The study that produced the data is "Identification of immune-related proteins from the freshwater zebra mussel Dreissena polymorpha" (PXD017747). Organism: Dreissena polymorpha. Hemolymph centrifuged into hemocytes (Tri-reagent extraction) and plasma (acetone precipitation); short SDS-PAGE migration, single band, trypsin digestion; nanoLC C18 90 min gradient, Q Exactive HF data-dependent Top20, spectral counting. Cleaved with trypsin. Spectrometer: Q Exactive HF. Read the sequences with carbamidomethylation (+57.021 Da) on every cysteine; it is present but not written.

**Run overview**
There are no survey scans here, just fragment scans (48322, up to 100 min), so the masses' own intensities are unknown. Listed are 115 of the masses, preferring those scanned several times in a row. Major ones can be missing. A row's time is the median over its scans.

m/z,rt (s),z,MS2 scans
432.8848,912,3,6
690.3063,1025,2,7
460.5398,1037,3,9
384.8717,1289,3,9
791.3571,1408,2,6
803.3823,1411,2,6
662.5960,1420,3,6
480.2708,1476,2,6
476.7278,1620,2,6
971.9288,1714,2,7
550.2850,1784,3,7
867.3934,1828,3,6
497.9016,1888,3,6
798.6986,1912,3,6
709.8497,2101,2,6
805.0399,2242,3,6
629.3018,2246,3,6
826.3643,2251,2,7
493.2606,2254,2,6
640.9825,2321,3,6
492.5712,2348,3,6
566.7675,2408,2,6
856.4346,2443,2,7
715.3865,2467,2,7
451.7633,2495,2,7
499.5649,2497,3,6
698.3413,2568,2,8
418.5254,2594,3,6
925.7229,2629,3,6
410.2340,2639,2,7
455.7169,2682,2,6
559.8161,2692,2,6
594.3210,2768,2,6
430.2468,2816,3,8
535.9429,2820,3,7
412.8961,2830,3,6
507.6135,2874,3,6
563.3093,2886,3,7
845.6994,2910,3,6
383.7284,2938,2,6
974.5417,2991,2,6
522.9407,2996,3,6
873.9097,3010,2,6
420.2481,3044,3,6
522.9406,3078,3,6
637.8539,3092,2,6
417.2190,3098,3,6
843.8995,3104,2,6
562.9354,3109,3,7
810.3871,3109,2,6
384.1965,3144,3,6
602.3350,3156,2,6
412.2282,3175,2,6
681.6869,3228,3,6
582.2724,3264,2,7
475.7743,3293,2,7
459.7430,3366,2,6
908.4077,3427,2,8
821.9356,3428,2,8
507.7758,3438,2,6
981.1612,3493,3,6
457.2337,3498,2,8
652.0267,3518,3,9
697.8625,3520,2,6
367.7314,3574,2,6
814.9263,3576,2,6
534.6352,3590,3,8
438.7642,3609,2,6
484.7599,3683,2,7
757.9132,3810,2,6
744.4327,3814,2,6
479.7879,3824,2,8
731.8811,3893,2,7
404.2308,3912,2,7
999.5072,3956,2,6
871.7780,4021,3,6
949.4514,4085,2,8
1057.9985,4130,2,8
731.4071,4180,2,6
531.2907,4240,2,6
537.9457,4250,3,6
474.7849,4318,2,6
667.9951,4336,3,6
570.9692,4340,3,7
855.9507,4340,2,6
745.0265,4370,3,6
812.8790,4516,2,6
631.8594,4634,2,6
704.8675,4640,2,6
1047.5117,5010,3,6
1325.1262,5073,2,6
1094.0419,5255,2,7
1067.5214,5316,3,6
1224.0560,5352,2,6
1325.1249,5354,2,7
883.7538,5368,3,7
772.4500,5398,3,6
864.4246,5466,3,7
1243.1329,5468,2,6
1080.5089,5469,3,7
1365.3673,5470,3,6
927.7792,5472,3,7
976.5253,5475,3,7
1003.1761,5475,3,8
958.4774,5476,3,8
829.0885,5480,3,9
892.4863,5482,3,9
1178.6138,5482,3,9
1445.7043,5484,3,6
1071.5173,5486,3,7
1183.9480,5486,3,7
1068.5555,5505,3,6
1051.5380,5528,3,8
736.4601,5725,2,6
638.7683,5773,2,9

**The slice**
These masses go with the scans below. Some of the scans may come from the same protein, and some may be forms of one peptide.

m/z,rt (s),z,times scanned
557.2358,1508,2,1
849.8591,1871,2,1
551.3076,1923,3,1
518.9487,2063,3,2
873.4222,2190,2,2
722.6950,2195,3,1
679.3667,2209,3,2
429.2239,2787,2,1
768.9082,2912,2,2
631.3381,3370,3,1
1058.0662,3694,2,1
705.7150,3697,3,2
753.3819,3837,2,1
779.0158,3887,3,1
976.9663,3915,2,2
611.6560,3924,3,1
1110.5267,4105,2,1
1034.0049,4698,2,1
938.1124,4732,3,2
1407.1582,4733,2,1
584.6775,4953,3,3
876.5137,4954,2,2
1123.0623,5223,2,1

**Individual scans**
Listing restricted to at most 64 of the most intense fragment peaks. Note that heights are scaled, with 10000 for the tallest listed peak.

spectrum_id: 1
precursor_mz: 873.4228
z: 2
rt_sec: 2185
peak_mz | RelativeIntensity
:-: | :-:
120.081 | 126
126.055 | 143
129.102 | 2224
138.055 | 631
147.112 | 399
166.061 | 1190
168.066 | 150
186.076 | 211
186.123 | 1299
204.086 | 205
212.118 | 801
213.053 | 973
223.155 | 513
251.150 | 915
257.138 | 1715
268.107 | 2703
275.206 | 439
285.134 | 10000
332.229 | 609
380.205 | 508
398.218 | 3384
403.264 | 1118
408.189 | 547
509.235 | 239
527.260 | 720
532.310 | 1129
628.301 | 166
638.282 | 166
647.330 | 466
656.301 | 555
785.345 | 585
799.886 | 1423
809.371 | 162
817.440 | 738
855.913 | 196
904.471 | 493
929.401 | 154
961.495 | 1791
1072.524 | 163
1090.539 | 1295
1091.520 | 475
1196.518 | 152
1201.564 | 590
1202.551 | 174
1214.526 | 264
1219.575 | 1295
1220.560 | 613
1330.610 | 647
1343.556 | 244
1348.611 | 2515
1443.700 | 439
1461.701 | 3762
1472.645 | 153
Hits:
#1 FHLEEEGSGLDEAGKK (prob. 99%)
From: Phosphoglycerate kinase (DPMN_103136, A0A9D4H9A4)
Peak identities: 285.134 = b2, 1461.701 = y14, 398.218 = b3, 1348.611 = y13, 129.102 = y1-18, 961.495 = y10, 257.138 = a2, 799.886 = y15(2+), 186.123 = internal-GK, 1090.539 = y11, 1219.575 = y12, 532.310 = y5, 403.264 = y4, 251.150 = internal-HL, 817.440 = y8, 527.260 = b4, 1330.610 = y13-18, 332.229 = y3, 1201.564 = y12-18, 785.345 = b6, 656.301 = b5, 223.155 = internal-HL-28, 380.205 = b3-18, 904.471 = y9, 647.330 = y6, 275.206 = y2, 1443.700 = y14-18, 147.112 = y1, 1214.526 = b11, 1343.556 = b12, 509.235 = internal-HLEE, 1202.551 = y12-17, 1072.524 = y11-18, 929.401 = b8, 1196.518 = b11-18, 120.081 = immonium F

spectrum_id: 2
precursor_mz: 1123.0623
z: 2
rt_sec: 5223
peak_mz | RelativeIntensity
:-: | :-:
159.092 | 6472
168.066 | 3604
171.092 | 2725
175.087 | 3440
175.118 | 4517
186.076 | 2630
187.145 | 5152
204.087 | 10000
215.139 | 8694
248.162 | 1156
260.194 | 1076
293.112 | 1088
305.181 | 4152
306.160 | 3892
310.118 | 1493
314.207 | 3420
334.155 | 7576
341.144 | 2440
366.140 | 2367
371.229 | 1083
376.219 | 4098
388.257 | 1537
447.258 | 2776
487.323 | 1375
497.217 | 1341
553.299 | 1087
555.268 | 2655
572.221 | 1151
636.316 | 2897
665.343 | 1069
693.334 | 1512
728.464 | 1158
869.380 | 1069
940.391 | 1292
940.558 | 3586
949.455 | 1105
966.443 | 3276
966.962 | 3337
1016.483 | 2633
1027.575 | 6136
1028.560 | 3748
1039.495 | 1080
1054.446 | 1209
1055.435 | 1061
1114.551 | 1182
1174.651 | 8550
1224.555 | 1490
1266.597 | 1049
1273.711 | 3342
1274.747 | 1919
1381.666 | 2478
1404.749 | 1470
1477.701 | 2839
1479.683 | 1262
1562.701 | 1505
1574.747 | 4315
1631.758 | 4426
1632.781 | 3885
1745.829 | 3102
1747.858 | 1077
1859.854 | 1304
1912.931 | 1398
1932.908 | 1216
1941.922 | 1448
Hits:
#1 TIVWNGPPGVFEFANFAAGTK, carrying a sodium ion in place of a proton (+21.982 Da) at an undetermined site (prob. 90%)
From: Phosphoglycerate kinase (DPMN_103136, A0A9D4H9A4)
Peak identities: 215.139 = b2, 159.092 = immonium W, 187.145 = a2, 1631.758 = y16, 1574.747 = y15, 305.181 = y3, 376.219 = y4, 314.207 = b3, 966.443 = y18(2+), 1745.829 = y17, 1477.701 = y14, 447.258 = y5, 1224.555 = y11, 1114.551 = precursor-17(2+), 248.162 = y2
Likely interfering peptide: FWYENTMVFSPDQLVQLK (2+), giving 260.194 = y2, 334.155 = b2, 388.257 = y3, 487.323 = y4, 497.217 = b3, 728.464 = y6, 1027.575 = y9, 1174.651 = y10, 1273.711 = y11, 1404.749 = y12

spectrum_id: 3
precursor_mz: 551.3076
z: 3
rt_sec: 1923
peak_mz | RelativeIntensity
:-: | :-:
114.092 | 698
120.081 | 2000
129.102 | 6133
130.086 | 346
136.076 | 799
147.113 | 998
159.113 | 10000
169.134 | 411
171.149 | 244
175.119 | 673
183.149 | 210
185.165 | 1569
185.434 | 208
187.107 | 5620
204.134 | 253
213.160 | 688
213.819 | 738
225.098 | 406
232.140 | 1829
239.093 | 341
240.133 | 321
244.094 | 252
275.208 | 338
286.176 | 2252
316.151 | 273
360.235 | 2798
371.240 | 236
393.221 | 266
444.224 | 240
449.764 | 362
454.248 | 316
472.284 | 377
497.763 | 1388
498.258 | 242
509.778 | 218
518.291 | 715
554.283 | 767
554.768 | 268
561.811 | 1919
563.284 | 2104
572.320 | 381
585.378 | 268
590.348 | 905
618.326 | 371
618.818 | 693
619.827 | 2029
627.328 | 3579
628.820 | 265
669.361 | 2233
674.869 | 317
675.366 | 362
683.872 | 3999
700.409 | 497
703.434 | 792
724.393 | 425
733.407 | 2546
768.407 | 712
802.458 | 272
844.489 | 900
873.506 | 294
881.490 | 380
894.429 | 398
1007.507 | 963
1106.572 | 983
Hits:
#1 SVVLMSHLGRPDGRK (prob. 99%)
From: Phosphoglycerate kinase (DPMN_103136, A0A9D4H9A4)
Peak identities: 159.113 = a2, 129.102 = y1-18, 187.107 = b2, 683.872 = y12(2+), 627.328 = y11(2+), 360.235 = y3, 733.407 = y13(2+), 286.176 = b3, 561.811 = y10(2+), 185.165 = internal-VL-28, 147.113 = y1, 518.291 = y9(2+), 768.407 = y7-17, 618.818 = y11-17(2+), 213.160 = internal-VL, 724.393 = y13-18(2+), 225.098 = internal-SH, 572.320 = y5, 881.490 = y8-17, 618.326 = y11-18(2+), 449.764 = y8(2+), 675.366 = y12-18(2+) M+1, 130.086 = y1-17, 674.869 = y12-18(2+), 393.221 = y7(2+), 509.778 = y9-17(2+)

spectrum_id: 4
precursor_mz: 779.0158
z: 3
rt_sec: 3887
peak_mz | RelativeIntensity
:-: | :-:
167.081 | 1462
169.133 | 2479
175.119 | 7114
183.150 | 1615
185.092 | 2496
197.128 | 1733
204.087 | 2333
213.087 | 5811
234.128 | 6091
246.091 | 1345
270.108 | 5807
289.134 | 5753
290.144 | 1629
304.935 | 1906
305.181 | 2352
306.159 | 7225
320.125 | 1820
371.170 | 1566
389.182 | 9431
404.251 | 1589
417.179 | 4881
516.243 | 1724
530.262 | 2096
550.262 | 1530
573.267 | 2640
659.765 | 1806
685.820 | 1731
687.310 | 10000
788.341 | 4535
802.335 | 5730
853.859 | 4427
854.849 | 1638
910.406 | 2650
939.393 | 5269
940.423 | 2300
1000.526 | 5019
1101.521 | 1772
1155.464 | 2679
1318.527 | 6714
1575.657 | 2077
Hits:
#1 VPDGFIMTGVYSEHDNGPEDR (prob. 99%)
From: Dermatopontin (DPMN_074221, A0A9D3YH99)
Peak identities: 687.310 = y6, 175.119 = y1, 1318.527 = y11, 213.087 = internal-PD, 270.108 = internal-PDG, 802.335 = y7, 939.393 = y8, 417.179 = internal-PDGF, 788.341 = y14(2+), 853.859 = y15(2+), 1155.464 = y10, 910.406 = b17(2+), 573.267 = y5, 185.092 = internal-PD-28, 169.133 = a2, 530.262 = internal-PDGFI, 1575.657 = y14, 320.125 = internal-DGF, 659.765 = y11(2+), 197.128 = b2, 516.243 = b5, 290.144 = y2

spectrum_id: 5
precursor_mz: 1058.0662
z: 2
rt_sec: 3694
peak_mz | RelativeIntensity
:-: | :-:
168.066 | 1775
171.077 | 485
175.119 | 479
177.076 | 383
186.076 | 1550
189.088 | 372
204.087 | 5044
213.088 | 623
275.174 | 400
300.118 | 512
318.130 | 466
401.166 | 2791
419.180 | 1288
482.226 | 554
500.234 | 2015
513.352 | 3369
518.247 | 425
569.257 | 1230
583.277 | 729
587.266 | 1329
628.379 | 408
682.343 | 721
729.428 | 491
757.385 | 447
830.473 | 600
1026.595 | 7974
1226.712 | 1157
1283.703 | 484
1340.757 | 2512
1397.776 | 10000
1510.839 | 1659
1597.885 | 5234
Hits:
#1 STETVSIGGGSIPVTTDLRPK (prob. 99%)
From: Carboxypeptidase regulatory-like domain-containing protein (DPMN_005284, A0A9D4MSY7)
Peak identities: 1397.776 = y14, 1026.595 = y9, 1597.885 = y16, 513.352 = y4, 401.166 = b4-18, 1340.757 = y13, 500.234 = b5-18, 587.266 = b6-18, 419.180 = b4, 1226.712 = y11, 830.473 = y7, 300.118 = b3-18, 729.428 = y6, 171.077 = b2-18, 318.130 = b3, 518.247 = b5, 628.379 = y5, 189.088 = b2

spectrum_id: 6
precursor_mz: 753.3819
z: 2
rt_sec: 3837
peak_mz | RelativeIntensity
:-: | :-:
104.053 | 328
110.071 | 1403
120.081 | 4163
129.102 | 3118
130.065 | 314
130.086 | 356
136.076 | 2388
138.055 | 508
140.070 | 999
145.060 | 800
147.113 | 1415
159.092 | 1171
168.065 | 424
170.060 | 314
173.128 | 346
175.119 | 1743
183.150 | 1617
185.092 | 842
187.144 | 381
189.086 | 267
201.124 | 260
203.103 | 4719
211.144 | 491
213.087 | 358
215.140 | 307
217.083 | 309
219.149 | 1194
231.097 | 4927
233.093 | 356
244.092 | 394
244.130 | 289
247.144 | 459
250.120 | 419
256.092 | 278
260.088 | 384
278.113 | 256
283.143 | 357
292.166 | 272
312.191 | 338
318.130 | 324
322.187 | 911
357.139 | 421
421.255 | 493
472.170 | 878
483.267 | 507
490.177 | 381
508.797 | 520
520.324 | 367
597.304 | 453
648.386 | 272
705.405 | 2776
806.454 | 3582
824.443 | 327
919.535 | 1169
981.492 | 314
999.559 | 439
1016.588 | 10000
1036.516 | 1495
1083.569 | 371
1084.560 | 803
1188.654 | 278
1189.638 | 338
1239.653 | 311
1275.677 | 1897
Hits:
#1 TESGDPLTGQVVFR (prob. 99%)
From: Carboxypeptidase regulatory-like domain-containing protein (DPMN_005284, A0A9D4MSY7)
Peak identities: 1016.588 = y9, 231.097 = b2, 203.103 = a2, 120.081 = immonium F, 806.454 = y7, 705.405 = y6, 1275.677 = y12, 175.119 = y1, 183.150 = internal-PL-28, 219.149 = internal-VF-28, 919.535 = y8, 322.187 = y2, 472.170 = b5-18, 145.060 = internal-SG, 508.797 = y9(2+), 421.255 = y3, 211.144 = internal-PL, 247.144 = internal-VF, 999.559 = y9-17, 357.139 = b4-18, 260.088 = internal-SGD, 490.177 = b5, 187.144 = internal-LT-28, 520.324 = y4, 213.087 = b2-18, 312.191 = internal-PLT, 318.130 = b3, 217.083 = internal-ES, 215.140 = internal-LT, 648.386 = y5, 189.086 = internal-ES-28

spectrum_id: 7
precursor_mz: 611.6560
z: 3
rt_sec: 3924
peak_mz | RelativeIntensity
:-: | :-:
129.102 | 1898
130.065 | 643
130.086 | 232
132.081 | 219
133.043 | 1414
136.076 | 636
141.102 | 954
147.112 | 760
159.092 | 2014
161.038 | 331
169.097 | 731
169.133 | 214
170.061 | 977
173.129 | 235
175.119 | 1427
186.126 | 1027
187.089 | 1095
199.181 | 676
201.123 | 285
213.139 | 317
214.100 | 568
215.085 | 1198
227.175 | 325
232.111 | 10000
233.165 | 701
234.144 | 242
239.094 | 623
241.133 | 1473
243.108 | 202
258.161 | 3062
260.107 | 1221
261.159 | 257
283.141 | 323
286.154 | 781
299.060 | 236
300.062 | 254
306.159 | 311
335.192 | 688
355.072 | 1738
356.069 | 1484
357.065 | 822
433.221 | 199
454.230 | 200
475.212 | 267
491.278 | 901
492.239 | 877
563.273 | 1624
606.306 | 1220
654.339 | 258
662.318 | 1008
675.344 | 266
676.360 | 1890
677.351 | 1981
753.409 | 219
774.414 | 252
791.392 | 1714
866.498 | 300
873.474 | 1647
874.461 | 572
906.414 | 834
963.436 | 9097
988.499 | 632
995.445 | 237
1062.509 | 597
Hits:
#1 WVFLNGKDPVAN(+0.98)GVTSK (prob. 98%)
From: C-type lectin domain-containing protein (DPMN_135408, A0A9D4G1U8)
Peak identities: 258.161 = a2, 159.092 = immonium W, 677.351 = y7, 129.102 = y1-18, 791.392 = b15-18(2+), 873.474 = y9, 606.306 = y6, 491.278 = y5, 286.154 = b2, 147.112 = y1, 335.192 = y3, 988.499 = y10, 774.414 = y15(2+), 234.144 = y2, 130.086 = y1-17, 433.221 = b3

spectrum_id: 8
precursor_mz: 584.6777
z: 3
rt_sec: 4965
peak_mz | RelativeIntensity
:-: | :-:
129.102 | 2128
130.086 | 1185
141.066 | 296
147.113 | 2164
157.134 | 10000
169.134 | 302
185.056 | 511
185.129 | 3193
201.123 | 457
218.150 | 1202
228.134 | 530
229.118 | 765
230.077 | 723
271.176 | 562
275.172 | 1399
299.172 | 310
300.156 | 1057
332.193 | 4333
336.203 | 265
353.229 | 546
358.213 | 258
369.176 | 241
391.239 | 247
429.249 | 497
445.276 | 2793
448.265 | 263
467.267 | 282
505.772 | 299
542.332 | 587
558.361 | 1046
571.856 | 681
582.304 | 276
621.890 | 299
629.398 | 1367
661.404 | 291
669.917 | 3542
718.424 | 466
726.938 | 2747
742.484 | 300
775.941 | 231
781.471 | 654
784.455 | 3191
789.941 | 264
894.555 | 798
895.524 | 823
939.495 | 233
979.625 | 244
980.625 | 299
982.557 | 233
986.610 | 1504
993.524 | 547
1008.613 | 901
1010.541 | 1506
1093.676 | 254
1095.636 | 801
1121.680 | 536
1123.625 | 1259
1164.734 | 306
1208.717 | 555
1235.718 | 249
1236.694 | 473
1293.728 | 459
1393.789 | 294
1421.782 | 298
Hits:
#1 ALDNPVRPFLAILGGAK (prob. 99%)
From: Phosphoglycerate kinase (DPMN_103136, A0A9D4H9A4)
Peak identities: 157.134 = a2, 332.193 = y4, 669.917 = y13(2+), 185.129 = b2, 784.455 = y15(2+), 445.276 = y5, 726.938 = y14(2+), 147.113 = y1, 129.102 = y1-18, 1010.541 = b9, 986.610 = y10, 275.172 = y3, 629.398 = y7, 1123.625 = b10, 218.150 = y2, 130.086 = y1-17, 300.156 = b3, 558.361 = y6, 1095.636 = a10, 229.118 = internal-LD, 230.077 = internal-DN, 571.856 = y11(2+), 542.332 = internal-PFLAI, 993.524 = b9-17, 353.229 = internal-PVR, 228.134 = internal-LGG, 429.249 = internal-PFLA, 718.424 = y14-17(2+), 201.123 = y2-17, 299.172 = internal-LGGA, 742.484 = y8, 505.772 = b9(2+), 661.404 = y13-17(2+), 358.213 = internal-PFL, 775.941 = y15-17(2+)

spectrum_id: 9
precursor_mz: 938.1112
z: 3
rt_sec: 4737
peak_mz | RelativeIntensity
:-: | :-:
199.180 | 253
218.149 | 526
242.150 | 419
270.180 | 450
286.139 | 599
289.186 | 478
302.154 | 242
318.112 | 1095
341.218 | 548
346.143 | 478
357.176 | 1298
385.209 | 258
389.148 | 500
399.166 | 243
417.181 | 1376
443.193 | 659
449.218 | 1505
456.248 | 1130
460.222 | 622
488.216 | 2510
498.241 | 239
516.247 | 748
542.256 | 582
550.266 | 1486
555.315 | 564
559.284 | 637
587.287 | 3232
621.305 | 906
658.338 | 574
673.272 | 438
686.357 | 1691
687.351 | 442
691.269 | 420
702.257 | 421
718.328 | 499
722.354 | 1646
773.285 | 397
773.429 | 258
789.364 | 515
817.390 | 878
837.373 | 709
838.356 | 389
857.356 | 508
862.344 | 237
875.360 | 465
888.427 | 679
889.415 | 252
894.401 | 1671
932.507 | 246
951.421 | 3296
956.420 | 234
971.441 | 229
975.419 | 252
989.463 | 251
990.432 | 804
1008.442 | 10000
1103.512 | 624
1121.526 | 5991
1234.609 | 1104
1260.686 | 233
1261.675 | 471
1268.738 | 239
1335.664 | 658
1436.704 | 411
Hits:
#1 AVMDAVVMATENGSTTIIGGGDTATCAAK (prob. 99%)
From: Phosphoglycerate kinase (DPMN_103136, A0A9D4H9A4)
Peak identities: 1008.442 = y11, 1121.526 = y12, 951.421 = y10, 587.287 = b6, 488.216 = b5, 686.357 = b7, 894.401 = y9, 722.354 = y7, 449.218 = y4, 550.266 = y5, 417.181 = b4, 1234.609 = y13, 318.112 = internal-MDA, 621.305 = y6, 817.390 = b8, 990.432 = y11-18, 837.373 = y8, 888.427 = b9, 1335.664 = y14, 1103.512 = y12-18, 460.222 = a5, 286.139 = internal-DAV, 341.218 = internal-IIGG, 218.149 = y2, 289.186 = y3, 346.143 = internal-VMD, 270.180 = internal-AVV, 1436.704 = y15, 385.209 = internal-DAVV, 399.166 = b4-18, 302.154 = b3

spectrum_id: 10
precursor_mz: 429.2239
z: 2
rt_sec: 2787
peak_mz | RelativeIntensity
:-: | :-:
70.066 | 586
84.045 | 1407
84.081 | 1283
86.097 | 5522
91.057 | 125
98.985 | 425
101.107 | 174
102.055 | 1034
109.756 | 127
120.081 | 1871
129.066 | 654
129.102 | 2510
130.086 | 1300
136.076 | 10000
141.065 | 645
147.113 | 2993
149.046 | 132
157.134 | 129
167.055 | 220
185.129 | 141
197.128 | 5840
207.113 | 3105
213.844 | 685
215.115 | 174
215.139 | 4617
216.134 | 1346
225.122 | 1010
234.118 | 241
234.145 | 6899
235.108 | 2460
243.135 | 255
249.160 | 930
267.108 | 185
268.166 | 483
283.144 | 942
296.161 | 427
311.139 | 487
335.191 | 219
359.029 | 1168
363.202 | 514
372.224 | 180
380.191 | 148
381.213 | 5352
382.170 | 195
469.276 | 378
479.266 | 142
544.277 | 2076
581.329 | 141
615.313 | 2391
Hits:
#1 ELAYFSK (prob. 95%)
From: Phosphoglycerate kinase (DPMN_103136, A0A9D4H9A4)
Peak identities: 136.076 = immonium Y, 234.145 = y2, 86.097 = immonium L/I, 381.213 = y3, 215.139 = a2, 207.113 = internal-AY-28, 147.113 = y1, 129.102 = y1-18, 235.108 = internal-AY, 615.313 = y5, 544.277 = y4, 120.081 = immonium F, 84.045 = immonium E-18, 216.134 = y2-18, 130.086 = y1-17, 84.081 = immonium K-17, 102.055 = a1, 225.122 = b2-18, 283.144 = internal-YF-28, 363.202 = y3-18, 311.139 = internal-YF, 296.161 = b3-18, 243.135 = b2, 101.107 = immonium K, 185.129 = internal-LA, 157.134 = internal-LA-28

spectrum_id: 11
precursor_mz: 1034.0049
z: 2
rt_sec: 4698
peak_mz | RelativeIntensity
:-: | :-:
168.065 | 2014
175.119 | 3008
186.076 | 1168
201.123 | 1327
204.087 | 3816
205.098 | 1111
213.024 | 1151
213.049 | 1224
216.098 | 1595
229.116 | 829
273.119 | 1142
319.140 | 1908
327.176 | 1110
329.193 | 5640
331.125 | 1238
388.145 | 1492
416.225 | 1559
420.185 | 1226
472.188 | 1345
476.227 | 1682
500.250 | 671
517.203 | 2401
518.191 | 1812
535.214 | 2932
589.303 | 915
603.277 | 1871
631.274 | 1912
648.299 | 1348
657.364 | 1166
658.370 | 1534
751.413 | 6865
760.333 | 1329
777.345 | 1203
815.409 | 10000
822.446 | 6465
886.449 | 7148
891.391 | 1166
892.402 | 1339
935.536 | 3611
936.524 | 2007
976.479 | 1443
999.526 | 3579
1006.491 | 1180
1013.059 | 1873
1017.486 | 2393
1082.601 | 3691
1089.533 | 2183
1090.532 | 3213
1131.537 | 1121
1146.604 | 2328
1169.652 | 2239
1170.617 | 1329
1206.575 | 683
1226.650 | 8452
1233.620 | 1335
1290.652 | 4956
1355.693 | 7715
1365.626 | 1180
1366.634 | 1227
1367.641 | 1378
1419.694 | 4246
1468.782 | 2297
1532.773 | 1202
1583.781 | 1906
Hits:
#1 FGNTDIEGSFIAPELM(+15.99)PGR (prob. 90%)
From: Carboxypeptidase regulatory-like domain-containing protein (DPMN_005284, A0A9D4MSY7)
Peak identities: 815.409 = y7, 1226.650 = y12-64, 1355.693 = y13-64, 886.449 = y8, 751.413 = y7-64, 822.446 = y8-64, 329.193 = y3, 1290.652 = y12, 1419.694 = y13, 1082.601 = y10-64, 935.536 = y9-64, 999.526 = y9, 175.119 = y1, 535.214 = b5, 517.203 = b5-18, 1146.604 = y10, 1468.782 = y14-64, 631.274 = b6-17, 319.140 = b3, 518.191 = b5-17, 476.227 = y4, 388.145 = internal-GNTD, 648.299 = b6, 1233.620 = y11, 331.125 = internal-NTD, 420.185 = b4, 777.345 = b7, 1532.773 = y14, 273.119 = internal-GNT, 205.098 = b2, 589.303 = y5

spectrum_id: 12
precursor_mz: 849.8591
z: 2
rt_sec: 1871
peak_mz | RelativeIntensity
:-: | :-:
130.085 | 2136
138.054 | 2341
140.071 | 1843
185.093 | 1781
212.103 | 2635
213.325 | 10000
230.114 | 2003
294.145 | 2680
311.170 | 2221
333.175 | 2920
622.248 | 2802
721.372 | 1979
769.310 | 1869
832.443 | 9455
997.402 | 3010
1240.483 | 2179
Hits:
#1 QTVENENNFCEGEK selected as M+1 (prob. 90%)
From: C-type lectin domain-containing protein (DPMN_135408, A0A9D4G1U8)
Peak identities: 997.402 = y8, 333.175 = y3, 622.248 = y5, 212.103 = b2-18, 311.170 = b3-18, 1240.483 = y10, 130.085 = y1-17, 230.114 = b2, 769.310 = y6

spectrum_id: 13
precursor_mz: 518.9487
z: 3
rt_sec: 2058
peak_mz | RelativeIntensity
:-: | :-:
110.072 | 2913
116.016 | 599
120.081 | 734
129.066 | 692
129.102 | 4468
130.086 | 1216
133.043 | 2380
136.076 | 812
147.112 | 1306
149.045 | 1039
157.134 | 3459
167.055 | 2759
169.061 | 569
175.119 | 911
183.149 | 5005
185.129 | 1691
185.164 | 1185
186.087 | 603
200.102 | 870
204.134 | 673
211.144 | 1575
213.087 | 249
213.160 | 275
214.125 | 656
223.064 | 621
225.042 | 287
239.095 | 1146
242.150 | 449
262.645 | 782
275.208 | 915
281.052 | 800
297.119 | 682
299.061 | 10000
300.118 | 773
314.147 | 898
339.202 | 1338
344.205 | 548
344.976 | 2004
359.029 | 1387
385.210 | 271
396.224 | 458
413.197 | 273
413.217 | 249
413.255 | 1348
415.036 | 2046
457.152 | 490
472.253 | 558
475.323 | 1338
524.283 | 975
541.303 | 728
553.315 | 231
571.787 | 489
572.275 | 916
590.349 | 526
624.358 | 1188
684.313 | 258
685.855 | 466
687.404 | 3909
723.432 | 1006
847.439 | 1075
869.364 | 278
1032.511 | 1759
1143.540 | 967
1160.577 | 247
Hits:
#1 LAPIQGQCPDSLKK (prob. 99%)
From: MD-2-related lipid-recognition domain-containing protein (DPMN_108049, A0A9D4K845)
Peak identities: 129.102 = y1-18, 687.404 = y6, 157.134 = a2, 133.043 = immonium C(cam), 1032.511 = y9, 185.129 = b2, 339.202 = internal-PIQ, 475.323 = y4, 147.112 = y1, 130.086 = y1-17, 847.439 = y7, 524.283 = internal-PIQGQ, 1143.540 = y10-17, 572.275 = y10-17(2+), 275.208 = y2, 314.147 = internal-QGQ, 300.118 = internal-PDS, 344.205 = y6(2+), 590.349 = y5, 571.787 = y10-18(2+), 685.855 = y12(2+), 396.224 = internal-PIQG, 684.313 = internal-PIQGQC, 1160.577 = y10

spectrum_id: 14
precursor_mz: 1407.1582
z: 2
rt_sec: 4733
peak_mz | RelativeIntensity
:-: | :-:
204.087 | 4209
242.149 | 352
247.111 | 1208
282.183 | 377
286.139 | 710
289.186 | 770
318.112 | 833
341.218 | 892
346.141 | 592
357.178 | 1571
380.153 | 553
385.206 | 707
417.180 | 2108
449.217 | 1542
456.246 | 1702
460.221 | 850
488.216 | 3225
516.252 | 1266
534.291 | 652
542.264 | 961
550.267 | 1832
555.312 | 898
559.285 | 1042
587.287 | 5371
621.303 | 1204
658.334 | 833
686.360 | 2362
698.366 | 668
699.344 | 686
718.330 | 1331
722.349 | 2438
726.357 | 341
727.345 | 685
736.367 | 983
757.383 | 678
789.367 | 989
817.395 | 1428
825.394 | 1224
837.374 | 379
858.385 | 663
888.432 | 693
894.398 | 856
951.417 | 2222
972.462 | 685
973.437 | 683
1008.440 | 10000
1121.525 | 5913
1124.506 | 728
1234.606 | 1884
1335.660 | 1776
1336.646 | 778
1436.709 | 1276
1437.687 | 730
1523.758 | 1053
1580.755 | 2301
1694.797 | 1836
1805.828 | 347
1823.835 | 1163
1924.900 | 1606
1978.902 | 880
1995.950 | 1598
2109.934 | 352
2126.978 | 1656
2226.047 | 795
Hits:
#1 AVMDAVVMATENGSTTIIGGGDTATCAAK selected as M+1 (prob. 99%)
From: Phosphoglycerate kinase (DPMN_103136, A0A9D4H9A4)
Peak identities: 1008.440 = y11, 1121.525 = y12, 587.287 = b6, 488.216 = b5, 722.349 = y7, 686.360 = b7, 1580.755 = y17, 951.417 = y10, 417.180 = b4, 1234.606 = y13, 1694.797 = y18, 550.267 = y5, 1335.660 = y14, 2126.978 = y22, 1924.900 = y20, 1995.950 = y21, 449.217 = y4, 817.395 = b8, 1436.709 = y15, 621.303 = y6, 1823.835 = y19, 1523.758 = y16, 341.218 = internal-IIGG, 1978.902 = y21-17, 894.398 = y9, 460.221 = a5, 318.112 = internal-MDA, 2226.047 = y23, 289.186 = y3, 286.139 = internal-DAV, 385.206 = internal-DAVV, 888.432 = b9, 346.141 = internal-VMD, 837.374 = y8, 2109.934 = y22-17, 1805.828 = y19-18

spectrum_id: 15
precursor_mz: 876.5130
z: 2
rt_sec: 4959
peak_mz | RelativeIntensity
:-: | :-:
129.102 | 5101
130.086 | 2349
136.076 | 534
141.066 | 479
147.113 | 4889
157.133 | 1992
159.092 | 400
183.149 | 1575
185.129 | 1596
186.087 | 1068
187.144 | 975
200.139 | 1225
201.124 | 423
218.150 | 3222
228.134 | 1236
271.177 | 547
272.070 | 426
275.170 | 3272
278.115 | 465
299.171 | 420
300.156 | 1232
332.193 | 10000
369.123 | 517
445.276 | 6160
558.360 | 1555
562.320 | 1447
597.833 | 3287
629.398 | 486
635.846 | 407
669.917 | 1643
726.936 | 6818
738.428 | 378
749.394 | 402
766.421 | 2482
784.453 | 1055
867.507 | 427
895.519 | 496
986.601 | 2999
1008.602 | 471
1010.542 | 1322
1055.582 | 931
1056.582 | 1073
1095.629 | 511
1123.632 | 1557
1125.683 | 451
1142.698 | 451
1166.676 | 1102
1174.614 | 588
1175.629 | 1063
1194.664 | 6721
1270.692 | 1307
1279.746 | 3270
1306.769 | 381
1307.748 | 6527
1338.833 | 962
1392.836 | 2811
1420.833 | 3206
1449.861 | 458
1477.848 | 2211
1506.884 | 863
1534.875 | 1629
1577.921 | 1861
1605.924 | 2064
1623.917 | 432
Same neutral mass as scan 8, at another charge and at about the same time. The peaks in common include that scan's y4, y5, y6, y7, y10, y13(2+), y14(2+) and y15(2+).
Hits:
#1 ALDNPVRPFLAILGGAK (prob. 99%)
From: Phosphoglycerate kinase (DPMN_103136, A0A9D4H9A4)
Peak identities: 332.193 = y4, 726.936 = y14(2+), 1194.664 = b11, 1307.748 = b12, 445.276 = y5, 129.102 = y1-18, 147.113 = y1, 597.833 = b11(2+), 275.170 = y3, 1279.746 = a12, 218.150 = y2, 1420.833 = b13, 986.601 = y10, 1392.836 = a13, 766.421 = b7, 130.086 = y1-17, 1477.848 = b14, 1605.924 = b16, 157.133 = a2, 1577.921 = a16, 669.917 = y13(2+), 1534.875 = b15, 185.129 = b2, 1123.632 = b10, 558.360 = y6, 562.320 = b10(2+), 1010.542 = b9, 228.134 = internal-LGG, 300.156 = b3, 200.139 = y2-18, 1166.676 = a11, 186.087 = internal-GGA, 784.453 = y15(2+), 1338.833 = y13, 1506.884 = a15, 1095.629 = a10, 629.398 = y7, 1449.861 = a14, 1125.683 = y11-17, 1142.698 = y11, 867.507 = precursor-18(2+), 201.124 = y2-17, 299.171 = internal-LGGA, 749.394 = b7-17, 738.428 = a7

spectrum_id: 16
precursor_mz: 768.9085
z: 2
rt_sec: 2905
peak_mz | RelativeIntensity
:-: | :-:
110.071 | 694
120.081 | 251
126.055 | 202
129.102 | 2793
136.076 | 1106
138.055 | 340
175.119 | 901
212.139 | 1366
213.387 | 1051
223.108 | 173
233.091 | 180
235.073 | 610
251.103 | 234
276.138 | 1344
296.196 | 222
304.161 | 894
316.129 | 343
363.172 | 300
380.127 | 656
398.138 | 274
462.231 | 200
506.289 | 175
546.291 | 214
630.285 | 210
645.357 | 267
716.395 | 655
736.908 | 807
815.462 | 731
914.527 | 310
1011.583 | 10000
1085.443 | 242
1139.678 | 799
Hits:
#1 YSM(+15.99)KPVVAVLEER (prob. 99%)
From: Phosphoglycerate kinase (DPMN_103136, A0A9D4H9A4)
Peak identities: 1011.583 = y9, 276.138 = internal-M(+15.99)K, 136.076 = immonium Y, 175.119 = y1, 304.161 = y2, 736.908 = precursor-64(2+), 1139.678 = y10, 815.462 = y7, 380.127 = b3-18, 716.395 = y6, 235.073 = internal-SM(+15.99), 914.527 = y8, 363.172 = internal-SM(+15.99)K, 398.138 = b3, 645.357 = y5, 251.103 = b2, 296.196 = internal-PVV, 546.291 = y4, 462.231 = b4-64, 233.091 = b2-18, 223.108 = a2

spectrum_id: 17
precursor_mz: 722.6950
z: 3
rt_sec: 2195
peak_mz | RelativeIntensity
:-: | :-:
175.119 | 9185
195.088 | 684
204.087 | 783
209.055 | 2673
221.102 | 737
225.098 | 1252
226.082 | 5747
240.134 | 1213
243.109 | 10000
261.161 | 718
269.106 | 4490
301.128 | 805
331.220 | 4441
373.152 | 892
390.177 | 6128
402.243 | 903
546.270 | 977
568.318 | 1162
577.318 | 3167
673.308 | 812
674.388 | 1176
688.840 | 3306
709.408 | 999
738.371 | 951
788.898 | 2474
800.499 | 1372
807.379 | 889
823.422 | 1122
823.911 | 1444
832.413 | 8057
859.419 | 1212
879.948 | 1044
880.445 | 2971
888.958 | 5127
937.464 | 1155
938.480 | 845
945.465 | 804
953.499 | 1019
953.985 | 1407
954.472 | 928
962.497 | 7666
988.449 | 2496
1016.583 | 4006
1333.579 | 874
Hits:
#1 NQFISTVVSVHHNGAEDRR (prob. 90%)
From: Dermatopontin (DPMN_074221, A0A9D3YH99)
Peak identities: 243.109 = b2, 175.119 = y1, 832.413 = y15(2+), 962.497 = y17(2+), 390.177 = b3, 226.082 = b2-17, 888.958 = y16(2+), 331.220 = y2, 688.840 = y12(2+), 880.445 = y16-17(2+), 788.898 = y14(2+), 823.911 = y15-17(2+), 953.985 = y17-17(2+), 225.098 = b2-18, 823.422 = y15-18(2+), 879.948 = y16-18(2+), 953.499 = y17-18(2+), 738.371 = y13(2+), 373.152 = b3-17, 261.161 = internal-FI

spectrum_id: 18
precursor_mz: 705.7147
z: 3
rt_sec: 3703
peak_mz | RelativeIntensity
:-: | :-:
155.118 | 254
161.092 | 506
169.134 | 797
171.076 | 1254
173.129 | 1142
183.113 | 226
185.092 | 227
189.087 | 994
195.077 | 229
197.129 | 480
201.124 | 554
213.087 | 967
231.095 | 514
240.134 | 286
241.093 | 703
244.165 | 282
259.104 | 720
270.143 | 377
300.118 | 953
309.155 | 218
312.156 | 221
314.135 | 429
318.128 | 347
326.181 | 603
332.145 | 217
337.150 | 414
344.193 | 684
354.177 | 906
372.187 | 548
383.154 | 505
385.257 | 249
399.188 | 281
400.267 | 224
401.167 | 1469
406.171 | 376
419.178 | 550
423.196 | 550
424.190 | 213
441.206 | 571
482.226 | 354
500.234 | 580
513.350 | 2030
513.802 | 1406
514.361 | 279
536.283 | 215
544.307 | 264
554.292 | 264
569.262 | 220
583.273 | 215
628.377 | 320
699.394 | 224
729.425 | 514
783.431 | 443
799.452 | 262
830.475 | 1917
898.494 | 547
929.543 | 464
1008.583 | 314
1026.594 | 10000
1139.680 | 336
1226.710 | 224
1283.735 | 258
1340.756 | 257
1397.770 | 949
Same neutral mass as scan 5, in a different charge state and at about the same time. Recurring here: scan 5's y4, y5, y6, y7, y9, y11, y13 and y14.
Hits:
#1 STETVSIGGGSIPVTTDLRPK (prob. 99%)
From: Carboxypeptidase regulatory-like domain-containing protein (DPMN_005284, A0A9D4MSY7)
Peak identities: 1026.594 = y9, 513.350 = y4, 830.475 = y7, 401.167 = b4-18, 513.802 = y9(2+), 171.076 = b2-18, 173.129 = internal-TV-28, 189.087 = b2, 213.087 = internal-TE-18, 300.118 = b3-18, 1397.770 = y14, 169.134 = internal-PV-28, 259.104 = internal-GGGS, 500.234 = b5-18, 201.124 = internal-TV, 419.178 = b4, 231.095 = internal-TE, 729.425 = y6, 161.092 = a2, 197.129 = internal-PV, 929.543 = y8, 314.135 = internal-TET-18, 318.128 = b3, 1139.680 = y10, 628.377 = y5, 1008.583 = y9-18, 244.165 = y2, 799.452 = y16(2+), 1283.735 = y12, 1340.756 = y13, 183.113 = internal-TV-18, 699.394 = y14(2+), 400.267 = y3, 1226.710 = y11, 332.145 = internal-TET

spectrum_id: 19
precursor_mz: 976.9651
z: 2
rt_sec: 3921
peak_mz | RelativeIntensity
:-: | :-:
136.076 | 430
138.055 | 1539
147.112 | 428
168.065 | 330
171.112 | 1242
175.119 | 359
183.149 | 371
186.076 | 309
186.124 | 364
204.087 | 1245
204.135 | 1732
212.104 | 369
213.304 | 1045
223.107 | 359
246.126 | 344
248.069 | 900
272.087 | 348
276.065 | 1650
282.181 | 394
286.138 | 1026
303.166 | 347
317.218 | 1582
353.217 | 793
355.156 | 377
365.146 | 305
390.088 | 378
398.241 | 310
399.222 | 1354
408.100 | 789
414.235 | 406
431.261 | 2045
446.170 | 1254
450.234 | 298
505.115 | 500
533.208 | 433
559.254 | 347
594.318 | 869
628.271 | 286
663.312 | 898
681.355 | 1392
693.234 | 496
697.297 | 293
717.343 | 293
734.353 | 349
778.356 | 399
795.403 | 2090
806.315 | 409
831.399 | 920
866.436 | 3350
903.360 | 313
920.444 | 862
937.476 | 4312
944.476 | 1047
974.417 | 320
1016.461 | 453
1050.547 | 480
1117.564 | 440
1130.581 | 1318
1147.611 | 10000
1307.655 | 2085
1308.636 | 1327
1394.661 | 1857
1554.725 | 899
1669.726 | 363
Hits:
#1 IGIDCSCPIAANSYNLGK (prob. 99%)
From: MD-2-related lipid-recognition domain-containing protein (DPMN_108049, A0A9D4K845)
Peak identities: 1147.611 = y11, 937.476 = y9, 866.436 = y8, 795.403 = y7, 1307.655 = y12, 431.261 = y4, 1394.661 = y13, 204.135 = y2, 276.065 = internal-DC, 317.218 = y3, 681.355 = y6, 399.222 = b4, 1130.581 = y11-17, 446.170 = internal-GIDC, 171.112 = b2, 286.138 = internal-GID, 248.069 = internal-CS, 1554.725 = y14, 594.318 = y5, 920.444 = y9-17, 353.217 = internal-PIAA, 408.100 = internal-CSC, 1050.547 = y10, 1016.461 = b9, 136.076 = immonium Y, 147.112 = y1, 806.315 = b7, 414.235 = y4-17, 282.181 = internal-PIA, 390.088 = internal-CSC-18, 186.124 = y2-18, 1669.726 = y15, 559.254 = b5, 903.360 = b8, 365.146 = internal-NSY, 628.271 = b6-18

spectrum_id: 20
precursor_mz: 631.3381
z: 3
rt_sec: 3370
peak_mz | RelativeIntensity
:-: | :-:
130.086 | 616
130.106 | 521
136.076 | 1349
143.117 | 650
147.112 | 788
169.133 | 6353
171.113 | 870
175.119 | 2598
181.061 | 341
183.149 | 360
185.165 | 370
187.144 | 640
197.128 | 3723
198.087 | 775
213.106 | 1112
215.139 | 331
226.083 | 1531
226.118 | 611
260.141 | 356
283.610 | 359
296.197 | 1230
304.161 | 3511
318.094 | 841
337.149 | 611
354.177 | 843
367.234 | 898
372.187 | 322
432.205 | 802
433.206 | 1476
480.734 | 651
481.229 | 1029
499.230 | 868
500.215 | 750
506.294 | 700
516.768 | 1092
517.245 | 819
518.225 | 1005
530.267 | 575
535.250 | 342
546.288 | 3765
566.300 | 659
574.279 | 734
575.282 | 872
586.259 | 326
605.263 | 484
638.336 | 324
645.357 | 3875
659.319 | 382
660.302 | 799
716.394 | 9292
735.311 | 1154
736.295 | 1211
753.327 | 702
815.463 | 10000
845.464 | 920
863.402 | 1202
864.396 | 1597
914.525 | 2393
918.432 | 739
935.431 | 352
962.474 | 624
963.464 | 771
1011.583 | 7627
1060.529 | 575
Relative to scan 16, the neutral mass is about 355.19 Da heavier. Shared peaks include scan 16's y1, y2, y4, y5, y6, y7, y8 and y9. Shifted by that mass: that scan's b3 to 753.327 (b6 here).
Hits:
#1 QDKYSMKPVVAVLEER (prob. 99%)
From: Phosphoglycerate kinase (DPMN_103136, A0A9D4H9A4)
Peak identities: 815.463 = y7, 716.394 = y6, 1011.583 = y9, 169.133 = internal-PV-28, 645.357 = y5, 546.288 = y4, 197.128 = internal-PV, 304.161 = y2, 175.119 = y1, 914.525 = y8, 864.396 = b7-17, 226.083 = b2-18, 433.206 = y3, 136.076 = immonium Y, 296.197 = internal-PVV, 736.295 = b6-17, 863.402 = b7-18, 735.311 = b6-18, 481.229 = b8-17(2+), 518.225 = b4-17, 367.234 = internal-PVVA, 171.113 = internal-VA, 354.177 = b3-18, 517.245 = b4-18, 432.205 = b7-18(2+), 753.327 = b6, 506.294 = y9(2+), 480.734 = b8-18(2+), 143.117 = internal-VA-28, 530.267 = b9-18(2+), 605.263 = b5-17, 260.141 = internal-MK, 535.250 = b4, 372.187 = b3

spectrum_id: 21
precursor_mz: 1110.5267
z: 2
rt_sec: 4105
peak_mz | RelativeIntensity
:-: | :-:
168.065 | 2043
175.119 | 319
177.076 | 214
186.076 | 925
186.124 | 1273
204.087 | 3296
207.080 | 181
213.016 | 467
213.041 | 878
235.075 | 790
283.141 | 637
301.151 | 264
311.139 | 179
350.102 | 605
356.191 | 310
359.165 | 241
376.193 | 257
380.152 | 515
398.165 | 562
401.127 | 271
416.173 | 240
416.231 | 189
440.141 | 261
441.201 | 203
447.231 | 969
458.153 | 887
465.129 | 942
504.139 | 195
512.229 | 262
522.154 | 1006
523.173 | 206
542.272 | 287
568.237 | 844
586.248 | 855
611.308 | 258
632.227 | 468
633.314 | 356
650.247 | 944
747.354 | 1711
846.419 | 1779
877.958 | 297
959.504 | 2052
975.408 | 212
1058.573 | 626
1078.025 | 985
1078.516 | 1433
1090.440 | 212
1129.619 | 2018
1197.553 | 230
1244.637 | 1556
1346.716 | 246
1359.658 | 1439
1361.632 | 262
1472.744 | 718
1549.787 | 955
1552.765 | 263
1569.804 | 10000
Hits:
#1 M(+15.99)SVLWRGLMHM(+15.99)AERDAER (prob. 30%)
#2 M(+15.99)SVLWRGLM(+15.99)HMAERDAER (prob. 25%)
The peaks do not settle the modification site.
From: Uncharacterized protein (DPMN_136820, A0A9D4G0K8), if the peptide is right
Peak identities (best match): 959.504 = b8, 846.419 = b7, 447.231 = b4, 235.075 = b2, 633.314 = b5, 175.119 = y1, 207.080 = a2

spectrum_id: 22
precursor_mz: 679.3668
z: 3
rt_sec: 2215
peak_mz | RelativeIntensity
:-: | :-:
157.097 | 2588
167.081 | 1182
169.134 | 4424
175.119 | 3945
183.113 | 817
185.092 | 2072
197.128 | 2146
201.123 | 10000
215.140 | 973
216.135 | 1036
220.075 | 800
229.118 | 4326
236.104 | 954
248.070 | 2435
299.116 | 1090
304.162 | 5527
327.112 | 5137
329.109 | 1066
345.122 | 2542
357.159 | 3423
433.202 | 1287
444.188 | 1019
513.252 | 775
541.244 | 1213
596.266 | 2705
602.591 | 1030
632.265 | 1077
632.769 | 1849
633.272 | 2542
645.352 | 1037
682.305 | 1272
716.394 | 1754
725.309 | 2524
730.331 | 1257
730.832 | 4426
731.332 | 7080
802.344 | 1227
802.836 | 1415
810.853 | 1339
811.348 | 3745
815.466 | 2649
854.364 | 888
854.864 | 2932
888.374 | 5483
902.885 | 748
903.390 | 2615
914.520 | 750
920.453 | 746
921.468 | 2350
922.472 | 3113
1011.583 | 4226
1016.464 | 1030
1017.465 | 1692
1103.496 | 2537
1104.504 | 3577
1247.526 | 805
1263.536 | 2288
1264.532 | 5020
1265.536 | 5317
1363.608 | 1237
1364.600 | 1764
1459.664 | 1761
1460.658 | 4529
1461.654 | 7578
Compared with scan 16, this peptide measures about 499.28 Da heavier. The peaks in common include that scan's y1, y2, y5, y6, y7, y8 and y9.
Hits:
#1 KQDKYSM(+15.99)KPVVAVLEER (prob. 99%)
From: Phosphoglycerate kinase (DPMN_103136, A0A9D4H9A4)
Peak identities: 304.162 = y2, 1011.583 = y9, 175.119 = y1, 922.472 = b16-18(2+), 815.466 = y7, 716.394 = y6, 433.202 = y3, 645.352 = y5, 513.252 = b8(2+), 914.520 = y8

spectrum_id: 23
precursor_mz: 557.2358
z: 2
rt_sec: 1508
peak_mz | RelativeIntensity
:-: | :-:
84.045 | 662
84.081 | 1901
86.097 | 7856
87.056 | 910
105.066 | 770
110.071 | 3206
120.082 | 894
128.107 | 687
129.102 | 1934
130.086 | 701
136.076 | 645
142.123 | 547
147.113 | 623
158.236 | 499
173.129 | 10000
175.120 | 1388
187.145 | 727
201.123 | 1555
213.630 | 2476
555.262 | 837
Hits: unassigned

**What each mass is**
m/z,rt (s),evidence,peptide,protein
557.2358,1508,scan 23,unlabelled,-
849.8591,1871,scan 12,QTVENENNFCEGEK selected as M+1,C-type lectin domain-containing protein (A0A9D4G1U8)
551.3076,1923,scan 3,SVVLMSHLGRPDGRK,Phosphoglycerate kinase (A0A9D4H9A4)
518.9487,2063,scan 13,LAPIQGQCPDSLKK,MD-2-related lipid-recognition domain-containing protein (A0A9D4K845)
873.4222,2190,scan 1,FHLEEEGSGLDEAGKK,Phosphoglycerate kinase (A0A9D4H9A4)
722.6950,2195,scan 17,NQFISTVVSVHHNGAEDRR,Dermatopontin (A0A9D3YH99)
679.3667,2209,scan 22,KQDKYSM(+15.99)KPVVAVLEER,Phosphoglycerate kinase (A0A9D4H9A4)
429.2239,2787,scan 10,ELAYFSK,Phosphoglycerate kinase (A0A9D4H9A4)
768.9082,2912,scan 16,YSM(+15.99)KPVVAVLEER,Phosphoglycerate kinase (A0A9D4H9A4)
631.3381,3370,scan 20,QDKYSMKPVVAVLEER,Phosphoglycerate kinase (A0A9D4H9A4)
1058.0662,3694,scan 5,STETVSIGGGSIPVTTDLRPK,Carboxypeptidase regulatory-like domain-containing protein (A0A9D4MSY7)
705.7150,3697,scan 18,STETVSIGGGSIPVTTDLRPK,Carboxypeptidase regulatory-like domain-containing protein (A0A9D4MSY7)
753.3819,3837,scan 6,TESGDPLTGQVVFR,Carboxypeptidase regulatory-like domain-containing protein (A0A9D4MSY7)
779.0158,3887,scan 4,VPDGFIMTGVYSEHDNGPEDR,Dermatopontin (A0A9D3YH99)
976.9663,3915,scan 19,IGIDCSCPIAANSYNLGK,MD-2-related lipid-recognition domain-containing protein (A0A9D4K845)
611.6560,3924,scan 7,WVFLNGKDPVAN(+0.98)GVTSK,C-type lectin domain-containing protein (A0A9D4G1U8)
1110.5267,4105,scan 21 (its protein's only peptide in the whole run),M(+15.99)SVLWRGLMHM(+15.99)AERDAER (only a guess),"Uncharacterized protein (A0A9D4G0K8), if the peptide is right (rests on one peptide)"
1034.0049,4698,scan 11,FGNTDIEGSFIAPELM(+15.99)PGR,Carboxypeptidase regulatory-like domain-containing protein (A0A9D4MSY7)
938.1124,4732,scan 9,AVMDAVVMATENGSTTIIGGGDTATCAAK,Phosphoglycerate kinase (A0A9D4H9A4)
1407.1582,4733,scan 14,AVMDAVVMATENGSTTIIGGGDTATCAAK selected as M+1,Phosphoglycerate kinase (A0A9D4H9A4)
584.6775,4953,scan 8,ALDNPVRPFLAILGGAK,Phosphoglycerate kinase (A0A9D4H9A4)
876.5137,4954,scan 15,ALDNPVRPFLAILGGAK,Phosphoglycerate kinase (A0A9D4H9A4)
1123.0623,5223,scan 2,"TIVWNGPPGVFEFANFAAGTK plus a sodium ion in place of a proton (+21.982 Da), site not determined",Phosphoglycerate kinase (A0A9D4H9A4)

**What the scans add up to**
- Scans 1, 2, 3, 8, 9, 10, 14, 15, 16, 20 and 22: 9 peptides of Phosphoglycerate kinase (DPMN_103136, A0A9D4H9A4). These scans cover residues 56-86, 122-137, 191-214 and 331-380 of its 415 residues.
- Scans 4 and 17: 2 peptides of Dermatopontin (DPMN_074221, A0A9D3YH99). These scans cover residues 42-60 and 151-171 of its 183 residues.
- Scans 5, 6, 11 and 18: 3 peptides of Carboxypeptidase regulatory-like domain-containing protein (DPMN_005284, A0A9D4MSY7). These scans cover residues 351-364, 496-516 and 706-724 of its 764 residues.
- Scans 7 and 12: 2 peptides of C-type lectin domain-containing protein (DPMN_135408, A0A9D4G1U8). These scans cover residues 122-135 and 210-226 of its 267 residues.
- Scans 13 and 19: 2 peptides of MD-2-related lipid-recognition domain-containing protein (DPMN_108049, A0A9D4K845). These scans cover residues 135-166 of its 204 residues.